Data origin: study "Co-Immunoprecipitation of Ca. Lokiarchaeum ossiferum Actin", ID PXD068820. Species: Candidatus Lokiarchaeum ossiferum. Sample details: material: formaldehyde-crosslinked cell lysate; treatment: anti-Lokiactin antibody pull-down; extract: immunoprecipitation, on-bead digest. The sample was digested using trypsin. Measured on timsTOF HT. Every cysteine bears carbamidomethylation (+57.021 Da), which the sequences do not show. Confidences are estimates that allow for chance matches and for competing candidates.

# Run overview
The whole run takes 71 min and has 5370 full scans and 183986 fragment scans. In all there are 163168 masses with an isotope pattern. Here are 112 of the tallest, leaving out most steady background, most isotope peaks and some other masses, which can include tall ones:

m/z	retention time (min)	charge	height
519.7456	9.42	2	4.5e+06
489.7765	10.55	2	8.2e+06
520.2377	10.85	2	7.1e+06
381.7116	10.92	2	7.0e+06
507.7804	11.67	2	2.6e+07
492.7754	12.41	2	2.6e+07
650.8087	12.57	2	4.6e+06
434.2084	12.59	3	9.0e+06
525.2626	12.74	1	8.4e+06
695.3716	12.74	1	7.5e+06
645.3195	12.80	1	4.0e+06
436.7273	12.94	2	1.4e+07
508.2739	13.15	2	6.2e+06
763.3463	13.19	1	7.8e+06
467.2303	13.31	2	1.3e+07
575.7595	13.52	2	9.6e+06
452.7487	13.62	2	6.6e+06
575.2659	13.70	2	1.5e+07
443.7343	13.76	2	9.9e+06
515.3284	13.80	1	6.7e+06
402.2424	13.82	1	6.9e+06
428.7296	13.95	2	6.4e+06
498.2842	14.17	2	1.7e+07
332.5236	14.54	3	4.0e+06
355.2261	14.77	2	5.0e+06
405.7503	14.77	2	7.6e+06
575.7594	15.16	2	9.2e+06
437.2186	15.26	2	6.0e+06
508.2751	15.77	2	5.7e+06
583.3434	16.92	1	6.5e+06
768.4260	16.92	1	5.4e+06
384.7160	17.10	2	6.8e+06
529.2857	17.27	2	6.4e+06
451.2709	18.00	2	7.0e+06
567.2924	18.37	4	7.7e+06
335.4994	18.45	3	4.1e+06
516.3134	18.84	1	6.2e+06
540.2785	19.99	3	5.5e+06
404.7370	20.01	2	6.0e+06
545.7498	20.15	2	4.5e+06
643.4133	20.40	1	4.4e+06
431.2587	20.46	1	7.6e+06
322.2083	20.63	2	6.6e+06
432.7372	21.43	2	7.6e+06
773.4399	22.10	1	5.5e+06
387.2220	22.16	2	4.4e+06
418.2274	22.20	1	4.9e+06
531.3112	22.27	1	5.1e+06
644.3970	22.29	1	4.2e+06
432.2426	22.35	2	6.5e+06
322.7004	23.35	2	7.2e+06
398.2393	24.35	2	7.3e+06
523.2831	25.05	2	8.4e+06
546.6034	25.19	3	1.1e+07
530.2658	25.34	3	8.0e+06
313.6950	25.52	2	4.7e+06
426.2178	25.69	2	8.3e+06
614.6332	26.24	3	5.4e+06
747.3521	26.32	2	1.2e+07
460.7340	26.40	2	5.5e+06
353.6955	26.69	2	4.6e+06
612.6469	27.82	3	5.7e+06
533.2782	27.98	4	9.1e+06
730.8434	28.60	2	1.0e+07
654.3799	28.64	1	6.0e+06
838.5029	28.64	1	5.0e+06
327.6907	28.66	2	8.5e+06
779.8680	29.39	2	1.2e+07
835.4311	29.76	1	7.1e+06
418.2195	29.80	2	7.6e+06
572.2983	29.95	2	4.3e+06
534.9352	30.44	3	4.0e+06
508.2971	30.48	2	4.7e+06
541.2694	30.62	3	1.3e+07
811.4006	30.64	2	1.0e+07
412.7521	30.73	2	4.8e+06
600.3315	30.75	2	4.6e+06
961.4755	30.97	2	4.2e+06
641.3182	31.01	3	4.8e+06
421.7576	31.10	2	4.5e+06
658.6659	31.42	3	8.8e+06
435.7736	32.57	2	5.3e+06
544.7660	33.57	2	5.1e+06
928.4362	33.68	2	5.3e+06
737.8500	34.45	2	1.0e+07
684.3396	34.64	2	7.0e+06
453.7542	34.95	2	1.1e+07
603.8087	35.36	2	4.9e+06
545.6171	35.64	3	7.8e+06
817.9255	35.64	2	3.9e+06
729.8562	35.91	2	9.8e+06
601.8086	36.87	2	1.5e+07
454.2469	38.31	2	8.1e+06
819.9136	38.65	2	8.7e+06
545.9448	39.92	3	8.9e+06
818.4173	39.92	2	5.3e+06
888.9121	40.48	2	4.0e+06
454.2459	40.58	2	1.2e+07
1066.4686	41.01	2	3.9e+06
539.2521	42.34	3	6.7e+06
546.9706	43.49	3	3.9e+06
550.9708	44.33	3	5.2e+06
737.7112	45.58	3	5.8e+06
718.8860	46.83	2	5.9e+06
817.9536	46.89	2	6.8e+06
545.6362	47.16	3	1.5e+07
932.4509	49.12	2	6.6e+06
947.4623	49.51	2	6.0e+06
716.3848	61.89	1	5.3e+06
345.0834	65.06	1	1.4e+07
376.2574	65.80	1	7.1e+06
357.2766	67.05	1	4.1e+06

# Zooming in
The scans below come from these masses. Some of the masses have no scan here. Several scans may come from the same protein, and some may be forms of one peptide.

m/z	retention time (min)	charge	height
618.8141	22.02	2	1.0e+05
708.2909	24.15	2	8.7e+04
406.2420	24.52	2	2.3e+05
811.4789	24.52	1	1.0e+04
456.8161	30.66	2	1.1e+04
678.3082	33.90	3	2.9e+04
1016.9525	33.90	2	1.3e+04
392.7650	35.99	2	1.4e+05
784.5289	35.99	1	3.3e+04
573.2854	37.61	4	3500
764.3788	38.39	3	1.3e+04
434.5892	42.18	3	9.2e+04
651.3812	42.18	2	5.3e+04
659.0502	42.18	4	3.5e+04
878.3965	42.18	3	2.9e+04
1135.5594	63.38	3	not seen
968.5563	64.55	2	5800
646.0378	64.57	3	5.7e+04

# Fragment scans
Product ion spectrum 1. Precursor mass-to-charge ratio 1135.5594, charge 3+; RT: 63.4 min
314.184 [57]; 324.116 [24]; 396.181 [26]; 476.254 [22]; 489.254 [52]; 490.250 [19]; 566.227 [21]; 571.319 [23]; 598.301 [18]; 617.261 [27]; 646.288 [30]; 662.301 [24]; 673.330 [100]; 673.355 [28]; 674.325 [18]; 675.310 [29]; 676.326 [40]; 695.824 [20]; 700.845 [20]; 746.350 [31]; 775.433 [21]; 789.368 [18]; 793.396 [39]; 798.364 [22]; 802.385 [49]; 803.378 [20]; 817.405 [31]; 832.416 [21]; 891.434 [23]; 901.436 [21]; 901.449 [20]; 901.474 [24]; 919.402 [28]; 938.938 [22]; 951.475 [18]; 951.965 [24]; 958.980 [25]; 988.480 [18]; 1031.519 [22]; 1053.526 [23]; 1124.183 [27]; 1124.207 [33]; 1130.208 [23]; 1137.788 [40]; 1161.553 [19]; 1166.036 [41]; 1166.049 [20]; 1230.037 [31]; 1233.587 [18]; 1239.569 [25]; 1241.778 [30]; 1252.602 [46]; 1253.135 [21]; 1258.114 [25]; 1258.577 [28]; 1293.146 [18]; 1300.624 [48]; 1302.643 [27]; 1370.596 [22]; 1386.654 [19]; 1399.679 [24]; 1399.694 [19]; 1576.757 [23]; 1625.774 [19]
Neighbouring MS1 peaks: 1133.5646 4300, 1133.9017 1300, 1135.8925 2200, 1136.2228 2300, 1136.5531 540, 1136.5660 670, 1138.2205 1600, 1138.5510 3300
Explained peaks:
b4: 476.254
y4: 489.254
y6: 673.330
b6-17: 674.325
b14^2: 793.396
y7: 802.385
y15^2: 817.405
b8: 891.434
y8: 901.449
y18^2: 958.980
b23^2: 1252.602
y24^2: 1293.146
y12: 1300.624
y26-17^2: 1399.679
y13: 1399.694
Sequences that fit:
* [+43.0058]-IVGYNTEADVHFVPVSAYVGDNLVEPSPNMK, 0.40

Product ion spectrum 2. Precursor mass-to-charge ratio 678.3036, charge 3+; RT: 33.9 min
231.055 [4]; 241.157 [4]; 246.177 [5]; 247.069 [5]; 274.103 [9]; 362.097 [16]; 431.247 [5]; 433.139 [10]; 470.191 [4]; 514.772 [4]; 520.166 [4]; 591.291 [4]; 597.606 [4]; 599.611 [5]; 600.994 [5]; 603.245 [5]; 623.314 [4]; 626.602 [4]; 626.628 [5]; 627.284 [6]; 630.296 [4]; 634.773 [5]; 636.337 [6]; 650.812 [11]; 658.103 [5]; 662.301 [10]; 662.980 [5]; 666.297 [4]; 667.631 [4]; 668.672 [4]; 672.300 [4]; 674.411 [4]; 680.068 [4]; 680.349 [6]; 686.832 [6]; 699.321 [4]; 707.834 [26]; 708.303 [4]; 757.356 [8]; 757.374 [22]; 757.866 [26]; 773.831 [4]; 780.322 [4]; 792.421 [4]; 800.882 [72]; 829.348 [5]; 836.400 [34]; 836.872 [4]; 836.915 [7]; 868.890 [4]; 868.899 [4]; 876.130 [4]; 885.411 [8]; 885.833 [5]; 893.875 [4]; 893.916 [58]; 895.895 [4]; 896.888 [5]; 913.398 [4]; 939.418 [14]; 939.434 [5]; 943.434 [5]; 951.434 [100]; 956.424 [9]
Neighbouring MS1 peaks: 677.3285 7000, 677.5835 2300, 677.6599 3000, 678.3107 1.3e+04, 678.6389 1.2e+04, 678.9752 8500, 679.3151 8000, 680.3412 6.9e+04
Explained peaks:
y2: 246.177
DAS internal: 274.103
b3: 362.097
b4: 433.139
b5: 520.166
y5: 636.337
y10^2: 650.812
precursor-18^3: 672.300
y11-17^2: 699.321
y11^2: 707.834
y12^2: 757.374
y6: 792.421
y13^2: 800.882
y14^2: 836.400
y15-17^2: 885.411
b15-17^2: 885.833
y15^2: 893.916
y16^2: 951.434
Sequences that fit:
* MDDASVNYSEERFNEVK, 0.99

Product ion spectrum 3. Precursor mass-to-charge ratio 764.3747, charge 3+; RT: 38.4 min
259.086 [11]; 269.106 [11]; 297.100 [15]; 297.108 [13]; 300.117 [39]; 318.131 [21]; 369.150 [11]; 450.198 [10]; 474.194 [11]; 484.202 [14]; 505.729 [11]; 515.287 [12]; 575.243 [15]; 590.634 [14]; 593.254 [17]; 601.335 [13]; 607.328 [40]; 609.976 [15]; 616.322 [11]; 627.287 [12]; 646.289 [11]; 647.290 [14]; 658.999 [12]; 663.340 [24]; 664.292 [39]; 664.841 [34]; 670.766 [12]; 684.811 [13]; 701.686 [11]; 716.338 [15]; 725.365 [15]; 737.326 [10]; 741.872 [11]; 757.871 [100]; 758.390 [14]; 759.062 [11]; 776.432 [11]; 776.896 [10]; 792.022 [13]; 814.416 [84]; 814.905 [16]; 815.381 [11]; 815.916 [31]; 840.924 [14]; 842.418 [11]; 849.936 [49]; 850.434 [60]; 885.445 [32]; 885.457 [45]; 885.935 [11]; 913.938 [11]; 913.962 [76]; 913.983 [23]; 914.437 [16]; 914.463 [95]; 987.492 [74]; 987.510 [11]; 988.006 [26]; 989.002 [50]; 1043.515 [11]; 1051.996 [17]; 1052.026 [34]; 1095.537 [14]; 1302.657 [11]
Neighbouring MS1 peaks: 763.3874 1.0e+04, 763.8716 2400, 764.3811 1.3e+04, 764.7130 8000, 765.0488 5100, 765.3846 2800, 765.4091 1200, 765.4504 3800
Explained peaks:
b3-18: 300.117
b3: 318.131
b6-18: 575.243
b6: 593.254
y11^2: 607.328
b7-18: 646.289
b7: 664.292
y12^2: 664.841
y20^3: 701.686
y14^2: 757.871
y15^2: 814.416
y16-18^2: 840.924
y16^2: 849.936
y16^2+i: 850.434
y17^2: 885.445
y18^2: 913.962
y18^2+i: 914.463
y19^2: 987.492
y20-17^2: 1043.515
y20^2: 1052.026
y21^2: 1095.537
Sequences that fit:
* TSEFGAAIADN[+0.9840]GQGREHAFLAK, 0.85

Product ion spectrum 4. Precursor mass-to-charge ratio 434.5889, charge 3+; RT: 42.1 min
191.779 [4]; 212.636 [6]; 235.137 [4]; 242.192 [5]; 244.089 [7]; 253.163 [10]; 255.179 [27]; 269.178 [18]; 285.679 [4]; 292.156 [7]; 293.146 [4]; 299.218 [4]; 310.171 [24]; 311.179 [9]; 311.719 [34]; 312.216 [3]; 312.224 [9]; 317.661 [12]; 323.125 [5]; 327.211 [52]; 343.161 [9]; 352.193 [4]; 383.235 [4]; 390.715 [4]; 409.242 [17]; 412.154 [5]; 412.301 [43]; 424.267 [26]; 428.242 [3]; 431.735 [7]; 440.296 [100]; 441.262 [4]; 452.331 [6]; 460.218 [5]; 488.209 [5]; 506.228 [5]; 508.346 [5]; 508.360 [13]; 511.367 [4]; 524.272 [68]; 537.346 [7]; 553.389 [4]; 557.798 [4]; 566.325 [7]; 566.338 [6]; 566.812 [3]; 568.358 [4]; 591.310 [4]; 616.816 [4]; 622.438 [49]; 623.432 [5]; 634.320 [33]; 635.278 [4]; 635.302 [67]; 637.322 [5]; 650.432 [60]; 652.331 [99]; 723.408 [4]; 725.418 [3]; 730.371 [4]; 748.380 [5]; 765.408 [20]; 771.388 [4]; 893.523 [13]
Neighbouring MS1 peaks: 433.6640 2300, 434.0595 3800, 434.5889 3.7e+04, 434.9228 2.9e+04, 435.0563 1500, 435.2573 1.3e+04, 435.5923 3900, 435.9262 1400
Explained peaks:
b5^2: 269.178
y2-17: 293.146
a3: 299.218
y2: 310.171
y5-18^2: 317.661
b3: 327.211
QDV internal: 343.161
y3: 409.242
a4: 412.301
y7^2: 431.735
b4: 440.296
y4: 524.272
b5: 537.346
y9^2: 566.325
a6: 622.438
y5-18: 634.320
y5-17: 635.302
b6: 650.432
y5: 652.331
y6-17: 748.380
y6: 765.408
b8: 893.523
Sequences that fit:
* GLRIPIQDVYK, 0.99

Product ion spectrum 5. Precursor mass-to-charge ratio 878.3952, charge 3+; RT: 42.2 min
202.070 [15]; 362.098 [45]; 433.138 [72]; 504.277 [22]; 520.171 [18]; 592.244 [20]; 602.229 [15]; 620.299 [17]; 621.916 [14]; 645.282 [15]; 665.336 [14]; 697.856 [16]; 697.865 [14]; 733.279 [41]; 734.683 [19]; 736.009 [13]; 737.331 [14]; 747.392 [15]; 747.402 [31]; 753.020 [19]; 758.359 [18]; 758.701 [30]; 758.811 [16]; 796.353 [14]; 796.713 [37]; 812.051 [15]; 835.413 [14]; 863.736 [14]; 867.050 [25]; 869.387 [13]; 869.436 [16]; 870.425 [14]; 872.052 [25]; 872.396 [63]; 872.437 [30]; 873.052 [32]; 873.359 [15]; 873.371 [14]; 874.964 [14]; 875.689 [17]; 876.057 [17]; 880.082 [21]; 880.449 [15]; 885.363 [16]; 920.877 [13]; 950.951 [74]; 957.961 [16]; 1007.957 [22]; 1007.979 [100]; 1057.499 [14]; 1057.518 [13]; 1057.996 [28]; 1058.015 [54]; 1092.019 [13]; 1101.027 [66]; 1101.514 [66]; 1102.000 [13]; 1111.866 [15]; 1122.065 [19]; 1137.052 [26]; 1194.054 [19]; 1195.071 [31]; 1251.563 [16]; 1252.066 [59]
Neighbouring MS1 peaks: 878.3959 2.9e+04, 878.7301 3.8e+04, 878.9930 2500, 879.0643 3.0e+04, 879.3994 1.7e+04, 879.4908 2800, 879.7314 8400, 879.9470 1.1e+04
Compared with scan 2, the neutral mass is about 600.27 Da heavier. The peaks in common include that scan's b3, b4 and b5. Shifted by that mass, divided by the ion's charge: that scan's y10^2 to 950.951 (y15^2 here), y11^2 to 1007.979 (y16^2 here), y12^2 to 1057.518 (y17^2 here), y13^2 to 1101.027 (y18^2 here), y15^2 to 1194.054 (y20^2 here).
Explained peaks:
b3: 362.098
b4: 433.138
y4: 504.277
b5: 520.171
b7: 733.279
y6: 747.402
y14^2: 869.436
precursor-18^3: 872.396
b15-18^2: 885.363
y15^2: 950.951
b17^2: 1007.957
y16^2: 1007.979
y17^2: 1057.518
y18-18^2: 1092.019
y18^2: 1101.027
y20^2: 1194.054
y21^2: 1251.563
Sequences that fit:
* MDDASVNYSEERFNEVKDEVTR, 0.99

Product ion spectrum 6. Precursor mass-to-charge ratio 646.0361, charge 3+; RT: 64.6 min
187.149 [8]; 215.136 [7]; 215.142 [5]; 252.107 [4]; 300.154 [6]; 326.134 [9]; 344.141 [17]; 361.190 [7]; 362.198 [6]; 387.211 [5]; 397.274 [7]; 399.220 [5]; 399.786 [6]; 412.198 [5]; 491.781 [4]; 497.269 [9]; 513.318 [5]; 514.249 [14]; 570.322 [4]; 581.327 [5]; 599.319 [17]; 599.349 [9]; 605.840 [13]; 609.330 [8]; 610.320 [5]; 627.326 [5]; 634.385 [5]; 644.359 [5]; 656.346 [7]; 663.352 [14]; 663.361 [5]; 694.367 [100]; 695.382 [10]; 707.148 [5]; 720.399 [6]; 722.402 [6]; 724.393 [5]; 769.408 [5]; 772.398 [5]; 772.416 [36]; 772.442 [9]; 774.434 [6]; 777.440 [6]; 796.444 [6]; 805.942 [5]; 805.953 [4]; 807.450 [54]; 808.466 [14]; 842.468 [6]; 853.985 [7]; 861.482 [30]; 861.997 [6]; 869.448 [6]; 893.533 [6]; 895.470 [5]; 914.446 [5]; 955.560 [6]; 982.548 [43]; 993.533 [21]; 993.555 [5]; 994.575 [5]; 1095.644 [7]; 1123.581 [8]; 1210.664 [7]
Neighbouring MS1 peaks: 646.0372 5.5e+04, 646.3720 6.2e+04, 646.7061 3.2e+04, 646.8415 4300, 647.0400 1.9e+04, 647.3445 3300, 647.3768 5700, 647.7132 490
Explained peaks:
b2: 215.136
LDD internal: 344.141
GILD internal: 399.220
y9^2: 491.781
y5-18: 570.322
y11^2: 605.840
y12^2: 663.352
y7: 772.416
y15-17^2: 796.444
y16^2: 861.482
y9: 982.548
y10: 1095.644
y11: 1210.664
Sequences that fit:
* TLLGILDDLPIPSKPTDK, 0.90

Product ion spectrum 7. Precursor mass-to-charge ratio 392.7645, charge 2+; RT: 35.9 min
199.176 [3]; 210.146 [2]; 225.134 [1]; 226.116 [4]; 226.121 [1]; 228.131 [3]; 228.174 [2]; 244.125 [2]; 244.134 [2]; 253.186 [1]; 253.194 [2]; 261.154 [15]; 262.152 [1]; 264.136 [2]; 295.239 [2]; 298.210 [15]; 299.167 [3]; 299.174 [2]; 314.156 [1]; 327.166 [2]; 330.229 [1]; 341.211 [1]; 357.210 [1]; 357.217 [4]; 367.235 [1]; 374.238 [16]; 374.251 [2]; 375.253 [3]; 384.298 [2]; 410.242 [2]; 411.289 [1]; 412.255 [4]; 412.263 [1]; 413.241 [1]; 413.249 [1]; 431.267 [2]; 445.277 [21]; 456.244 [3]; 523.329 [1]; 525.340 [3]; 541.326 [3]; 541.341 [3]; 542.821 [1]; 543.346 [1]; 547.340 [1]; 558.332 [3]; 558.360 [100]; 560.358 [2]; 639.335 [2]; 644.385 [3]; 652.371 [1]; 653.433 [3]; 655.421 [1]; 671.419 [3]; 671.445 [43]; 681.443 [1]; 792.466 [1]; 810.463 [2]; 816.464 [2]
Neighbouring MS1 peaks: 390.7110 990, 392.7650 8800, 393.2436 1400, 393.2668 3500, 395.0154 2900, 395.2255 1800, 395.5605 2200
Explained peaks:
y2-17: 244.125
y2: 261.154
ILA internal: 298.210
y3-17: 357.210
y3: 374.238
b4: 411.289
LAIN internal: 412.255
y4: 445.277
y5-17: 541.341
y5: 558.360
y6: 671.445
Sequences that fit:
* IILAINK, 0.90

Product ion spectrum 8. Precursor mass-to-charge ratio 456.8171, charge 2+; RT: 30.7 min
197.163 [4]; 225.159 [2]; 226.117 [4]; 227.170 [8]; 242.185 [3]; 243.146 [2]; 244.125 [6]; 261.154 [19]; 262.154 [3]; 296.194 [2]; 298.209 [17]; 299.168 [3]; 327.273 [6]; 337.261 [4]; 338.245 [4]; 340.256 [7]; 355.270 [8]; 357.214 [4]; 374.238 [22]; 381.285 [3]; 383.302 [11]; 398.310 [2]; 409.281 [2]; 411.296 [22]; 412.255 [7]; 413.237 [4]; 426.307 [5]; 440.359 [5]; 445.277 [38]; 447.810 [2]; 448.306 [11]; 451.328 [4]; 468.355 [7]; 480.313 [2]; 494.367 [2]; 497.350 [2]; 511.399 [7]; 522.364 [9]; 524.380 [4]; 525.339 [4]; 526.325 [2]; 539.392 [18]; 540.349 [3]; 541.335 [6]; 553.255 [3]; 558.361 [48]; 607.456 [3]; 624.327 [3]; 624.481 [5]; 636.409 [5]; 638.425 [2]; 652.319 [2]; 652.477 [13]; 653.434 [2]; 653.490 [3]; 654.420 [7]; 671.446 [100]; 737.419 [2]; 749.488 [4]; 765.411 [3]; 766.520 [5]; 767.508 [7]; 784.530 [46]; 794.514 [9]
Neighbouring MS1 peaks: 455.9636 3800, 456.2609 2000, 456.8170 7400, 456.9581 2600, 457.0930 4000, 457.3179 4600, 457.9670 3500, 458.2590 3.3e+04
Relative to scan 7, this peptide measures about 128.11 Da heavier. Recurring here: that scan's y2, y3, y4, y5 and y6. Moved by the same mass: that scan's b4 to 539.392 (b5 here).
Explained peaks:
b2-17: 225.159
b2: 242.185
y2-18: 243.146
y2: 261.154
a3: 327.273
b3-18: 337.261
b3-17: 338.245
b3: 355.270
y3-17: 357.214
y3: 374.238
IILA internal: 411.296
LAIN internal: 412.255
a4: 440.359
y4: 445.277
precursor-18^2: 447.810
precursor-17^2: 448.306
b4-17: 451.328
b4: 468.355
a5: 511.399
b5-17: 522.364
b5: 539.392
y5-17: 541.335
y5: 558.361
a6: 624.481
b6: 652.477
y6-17: 654.420
y6: 671.446
b7-17: 749.488
b7: 766.520
y7-17: 767.508
y7: 784.530
Sequences that fit:
* KIILAINK, 0.99

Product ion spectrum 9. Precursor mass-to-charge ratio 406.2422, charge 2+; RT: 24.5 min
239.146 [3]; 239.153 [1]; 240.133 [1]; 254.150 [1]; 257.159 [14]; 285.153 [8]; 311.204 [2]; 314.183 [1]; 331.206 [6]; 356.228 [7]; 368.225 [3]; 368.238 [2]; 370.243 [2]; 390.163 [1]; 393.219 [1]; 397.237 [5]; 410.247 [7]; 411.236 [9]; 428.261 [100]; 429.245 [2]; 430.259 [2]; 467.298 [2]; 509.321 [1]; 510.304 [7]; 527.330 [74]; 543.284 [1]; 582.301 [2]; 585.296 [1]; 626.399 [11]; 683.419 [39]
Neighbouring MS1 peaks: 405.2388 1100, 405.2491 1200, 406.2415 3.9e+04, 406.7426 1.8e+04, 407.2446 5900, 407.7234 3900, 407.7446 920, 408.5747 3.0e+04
Explained peaks:
PVG internal: 254.150
a4: 257.159
b4: 285.153
y3-17: 314.183
y3: 331.206
precursor-18^2: 397.237
y4-17: 411.236
y4: 428.261
y5-17: 510.304
y5: 527.330
y6: 626.399
y7: 683.419
Sequences that fit:
* GAGVVPVGR, 0.99

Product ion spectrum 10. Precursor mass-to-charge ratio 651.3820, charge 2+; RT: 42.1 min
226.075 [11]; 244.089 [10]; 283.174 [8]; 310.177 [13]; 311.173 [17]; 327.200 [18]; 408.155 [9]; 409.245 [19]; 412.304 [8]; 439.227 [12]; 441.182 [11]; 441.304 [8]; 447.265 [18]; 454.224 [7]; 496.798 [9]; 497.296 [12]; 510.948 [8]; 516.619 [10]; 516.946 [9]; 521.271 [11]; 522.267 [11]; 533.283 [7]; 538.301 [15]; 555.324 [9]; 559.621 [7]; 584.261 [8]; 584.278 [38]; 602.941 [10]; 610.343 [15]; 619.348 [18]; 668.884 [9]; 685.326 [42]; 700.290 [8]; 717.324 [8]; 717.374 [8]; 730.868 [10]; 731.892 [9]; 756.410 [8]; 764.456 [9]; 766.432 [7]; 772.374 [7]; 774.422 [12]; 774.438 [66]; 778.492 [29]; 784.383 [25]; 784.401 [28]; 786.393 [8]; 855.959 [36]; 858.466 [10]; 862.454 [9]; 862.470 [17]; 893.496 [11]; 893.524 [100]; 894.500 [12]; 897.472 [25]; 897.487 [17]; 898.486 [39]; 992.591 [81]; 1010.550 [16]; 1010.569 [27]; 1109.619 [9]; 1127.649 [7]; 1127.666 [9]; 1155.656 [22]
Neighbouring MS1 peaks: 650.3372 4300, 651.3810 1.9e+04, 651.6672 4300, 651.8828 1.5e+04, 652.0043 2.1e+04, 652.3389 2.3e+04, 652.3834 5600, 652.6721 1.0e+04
The same neutral mass as scan 4, at another charge and at about the same time. Recurring here: scan 4's b8, y2 and y3.
Explained peaks:
y2: 310.177
y3: 409.245
b8^2: 447.265
b9^2: 496.798
b7: 778.492
y7: 862.470
b8: 893.524
b9: 992.591
a10: 1127.666
b10: 1155.656
Sequences that fit:
* GLRIPIQDVYK, 0.99

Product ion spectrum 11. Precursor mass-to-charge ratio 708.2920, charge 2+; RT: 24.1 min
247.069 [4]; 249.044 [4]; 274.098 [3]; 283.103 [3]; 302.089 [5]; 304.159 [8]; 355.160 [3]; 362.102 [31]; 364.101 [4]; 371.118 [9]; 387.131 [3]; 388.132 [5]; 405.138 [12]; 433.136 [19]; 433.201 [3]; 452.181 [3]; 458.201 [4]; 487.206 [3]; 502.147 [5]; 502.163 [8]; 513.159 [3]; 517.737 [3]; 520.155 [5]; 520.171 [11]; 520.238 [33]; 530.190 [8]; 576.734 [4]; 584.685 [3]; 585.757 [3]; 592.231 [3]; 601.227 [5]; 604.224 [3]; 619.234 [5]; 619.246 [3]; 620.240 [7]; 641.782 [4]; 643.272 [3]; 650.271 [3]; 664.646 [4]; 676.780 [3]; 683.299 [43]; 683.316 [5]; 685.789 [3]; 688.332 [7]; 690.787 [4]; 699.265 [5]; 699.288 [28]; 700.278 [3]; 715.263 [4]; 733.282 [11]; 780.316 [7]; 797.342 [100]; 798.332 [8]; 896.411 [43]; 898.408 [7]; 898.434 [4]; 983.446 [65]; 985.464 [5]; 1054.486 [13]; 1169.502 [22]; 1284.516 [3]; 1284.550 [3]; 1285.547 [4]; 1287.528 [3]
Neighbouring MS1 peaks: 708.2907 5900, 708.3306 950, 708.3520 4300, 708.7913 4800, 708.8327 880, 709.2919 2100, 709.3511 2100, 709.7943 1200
Relative to scan 2, this peptide measures about 617.32 Da lighter. The peaks in common include scan 2's b3, b4 and b5.
Explained peaks:
y2: 304.159
b3: 362.102
b4: 433.136
y3: 433.201
b5-18: 502.163
b5: 520.171
y4: 520.238
y10-17^2: 576.734
b6-18: 601.227
b6: 619.234
y5: 683.299
precursor-18^2: 699.288
b7-18: 715.263
b7: 733.282
y6-17: 780.316
y6: 797.342
y7: 896.411
y8: 983.446
y9: 1054.486
y10: 1169.502
y11: 1284.550
y11+i: 1285.547
Sequences that fit:
* MDDASVNYSEER, 0.99

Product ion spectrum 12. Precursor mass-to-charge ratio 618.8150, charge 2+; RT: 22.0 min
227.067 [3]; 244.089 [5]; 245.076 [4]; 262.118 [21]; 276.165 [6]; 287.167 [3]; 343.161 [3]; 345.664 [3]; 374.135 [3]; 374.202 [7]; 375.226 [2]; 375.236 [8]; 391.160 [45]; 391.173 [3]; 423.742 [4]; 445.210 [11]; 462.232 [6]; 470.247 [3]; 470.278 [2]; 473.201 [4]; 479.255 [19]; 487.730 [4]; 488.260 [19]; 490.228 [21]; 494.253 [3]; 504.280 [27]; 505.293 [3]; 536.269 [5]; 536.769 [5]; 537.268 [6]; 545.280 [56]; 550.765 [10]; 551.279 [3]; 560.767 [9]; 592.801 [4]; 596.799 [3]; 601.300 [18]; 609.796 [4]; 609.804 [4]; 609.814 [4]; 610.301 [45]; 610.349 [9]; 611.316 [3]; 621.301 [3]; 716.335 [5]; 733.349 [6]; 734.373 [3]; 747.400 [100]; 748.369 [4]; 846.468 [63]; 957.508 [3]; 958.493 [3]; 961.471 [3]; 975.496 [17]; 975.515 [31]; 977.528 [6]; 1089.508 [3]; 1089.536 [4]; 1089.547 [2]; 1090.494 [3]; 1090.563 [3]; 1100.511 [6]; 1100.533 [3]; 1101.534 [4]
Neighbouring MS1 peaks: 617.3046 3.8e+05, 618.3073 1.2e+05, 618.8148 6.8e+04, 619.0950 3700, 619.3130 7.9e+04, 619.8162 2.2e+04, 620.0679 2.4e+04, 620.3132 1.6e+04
Explained peaks:
DE-18 internal: 227.067
DE internal: 245.076
b2: 262.118
y2: 276.165
NEV internal: 343.161
b3-17: 374.135
y6^2: 374.202
y3: 375.236
b3: 391.160
y7^2: 423.742
a4: 462.232
b4-17: 473.201
y8-18^2: 479.255
y8^2: 488.260
b4: 490.228
y4: 504.280
y9-18^2: 536.269
y9-17^2: 536.769
y9-17^2+i: 537.268
y9^2: 545.280
b5-17: 601.300
precursor-18^2: 609.814
precursor-17^2: 610.301
b6-17: 716.335
b6: 733.349
y6: 747.400
y7: 846.468
y8-18: 957.508
y8-17: 958.493
b8: 961.471
y8: 975.515
y9: 1089.547
Sequences that fit:
* FNEVKDEVTR, 0.99

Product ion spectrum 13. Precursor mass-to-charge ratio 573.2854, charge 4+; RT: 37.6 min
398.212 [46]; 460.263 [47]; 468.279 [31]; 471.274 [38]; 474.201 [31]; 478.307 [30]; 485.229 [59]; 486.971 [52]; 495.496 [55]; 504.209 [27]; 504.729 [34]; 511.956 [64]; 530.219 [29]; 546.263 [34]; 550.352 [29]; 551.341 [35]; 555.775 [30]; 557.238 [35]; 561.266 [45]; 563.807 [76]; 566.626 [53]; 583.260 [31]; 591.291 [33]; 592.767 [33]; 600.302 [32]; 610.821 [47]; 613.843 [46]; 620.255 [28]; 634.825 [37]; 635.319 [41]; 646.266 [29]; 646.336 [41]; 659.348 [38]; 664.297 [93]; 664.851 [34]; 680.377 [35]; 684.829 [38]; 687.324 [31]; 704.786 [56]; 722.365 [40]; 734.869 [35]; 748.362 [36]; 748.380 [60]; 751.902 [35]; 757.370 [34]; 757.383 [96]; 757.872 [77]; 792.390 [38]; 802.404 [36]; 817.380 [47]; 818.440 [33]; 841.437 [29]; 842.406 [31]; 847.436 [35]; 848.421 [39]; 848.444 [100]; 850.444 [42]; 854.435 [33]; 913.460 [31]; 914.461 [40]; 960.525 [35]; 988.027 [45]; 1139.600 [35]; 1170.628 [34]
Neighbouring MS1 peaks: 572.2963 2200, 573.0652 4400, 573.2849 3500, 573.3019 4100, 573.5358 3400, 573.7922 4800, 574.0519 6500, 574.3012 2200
Compared with scan 3, the neutral mass is about 0.99 Da lighter. The peaks in common include scan 3's b7. Shifted by that mass, divided by the ion's charge: scan 3's y14^2 to 757.383, y18^2 to 913.460.
Explained peaks:
y4: 478.307
b5-18: 504.209
y16^3: 566.626
b7: 664.297
y14-18^2: 748.380
y14^2: 757.383
b9: 848.421
y18^2: 913.460
y10-17: 1139.600
Sequences that fit:
* TSEFGAAIADNGQGREHAFLAK, 0.90

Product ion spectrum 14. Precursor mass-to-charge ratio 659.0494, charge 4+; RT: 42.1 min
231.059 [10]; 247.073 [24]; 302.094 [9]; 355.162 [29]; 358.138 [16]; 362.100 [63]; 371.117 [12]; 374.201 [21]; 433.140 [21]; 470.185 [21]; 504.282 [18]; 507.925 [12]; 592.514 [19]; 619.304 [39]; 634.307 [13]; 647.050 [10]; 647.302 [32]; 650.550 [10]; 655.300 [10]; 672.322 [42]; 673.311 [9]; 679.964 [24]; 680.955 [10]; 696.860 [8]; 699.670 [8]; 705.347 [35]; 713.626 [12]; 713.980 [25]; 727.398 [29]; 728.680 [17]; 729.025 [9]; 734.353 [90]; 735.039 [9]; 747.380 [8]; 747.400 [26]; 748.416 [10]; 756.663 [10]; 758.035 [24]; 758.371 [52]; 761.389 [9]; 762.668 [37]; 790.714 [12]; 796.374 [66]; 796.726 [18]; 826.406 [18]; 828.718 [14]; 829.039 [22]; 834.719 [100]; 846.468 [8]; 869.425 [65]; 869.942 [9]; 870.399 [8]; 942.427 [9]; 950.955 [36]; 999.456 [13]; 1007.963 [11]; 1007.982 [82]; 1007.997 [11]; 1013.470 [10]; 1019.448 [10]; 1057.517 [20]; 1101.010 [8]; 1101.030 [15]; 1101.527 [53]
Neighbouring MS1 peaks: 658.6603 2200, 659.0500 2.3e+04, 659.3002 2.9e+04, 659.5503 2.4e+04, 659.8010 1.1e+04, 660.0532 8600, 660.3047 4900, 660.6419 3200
Same neutral mass as scan 5, at another charge and at about the same time. Shared peaks include that scan's b4, y4, y6, y14^2, y15^2, y16^2, y17^2 and y18^2.
Explained peaks:
b2: 247.073
b3: 362.100
y6^2: 374.201
b4: 433.140
y4: 504.282
y12^3: 507.925
y5: 619.304
y15^3: 634.307
y16^3: 672.322
y11^2: 696.860
y17^3: 705.347
y18^3: 734.353
y6: 747.400
y19^3: 758.035
y19^3+i: 758.371
y12^2: 761.389
y20^3: 796.374
y21^3: 834.719
y7: 846.468
y14^2: 869.425
y15^2: 950.955
y16-17^2: 999.456
y16^2: 1007.982
y17^2: 1057.517
y18^2: 1101.030
Sequences that fit:
* MDDASVNYSEERFNEVKDEVTR, 0.99

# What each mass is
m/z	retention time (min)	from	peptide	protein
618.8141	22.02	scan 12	FNEVKDEVTR	tuf
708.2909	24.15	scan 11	MDDASVNYSEER	tuf
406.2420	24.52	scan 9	GAGVVPVGR	tuf
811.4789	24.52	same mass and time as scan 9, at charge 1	GAGVVPVGR	tuf
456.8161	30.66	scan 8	KIILAINK	tuf
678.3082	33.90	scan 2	MDDASVNYSEERFNEVK	tuf
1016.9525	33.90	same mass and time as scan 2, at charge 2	MDDASVNYSEERFNEVK	tuf
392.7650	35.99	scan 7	IILAINK	tuf
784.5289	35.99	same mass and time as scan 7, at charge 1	IILAINK	tuf
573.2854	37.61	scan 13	TSEFGAAIADNGQGREHAFLAK	tuf
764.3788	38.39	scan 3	TSEFGAAIADN[+0.9840]GQGREHAFLAK	tuf
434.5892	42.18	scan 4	GLRIPIQDVYK	tuf
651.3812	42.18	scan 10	GLRIPIQDVYK	tuf
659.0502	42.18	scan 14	MDDASVNYSEERFNEVKDEVTR	tuf
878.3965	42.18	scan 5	MDDASVNYSEERFNEVKDEVTR	tuf
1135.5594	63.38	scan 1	[+43.0058]-IVGYNTEADVHFVPVSAYVGDNLVEPSPNMK (only a guess)	tuf, if the peptide is right
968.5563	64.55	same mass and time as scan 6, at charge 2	TLLGILDDLPIPSKPTDK	tuf
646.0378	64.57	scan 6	TLLGILDDLPIPSKPTDK	tuf

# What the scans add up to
- Scans 2, 3, 4, 5, 6, 7, 8, 9, 10, 11, 12, 13 and 14: 10 peptides of Elongation factor 1-alpha (tuf, A0ABY6HQ50). These scans cover residues 120-141, 147-176, 216-244 and 247-255 of its 443 residues. Scan 1 may belong here too.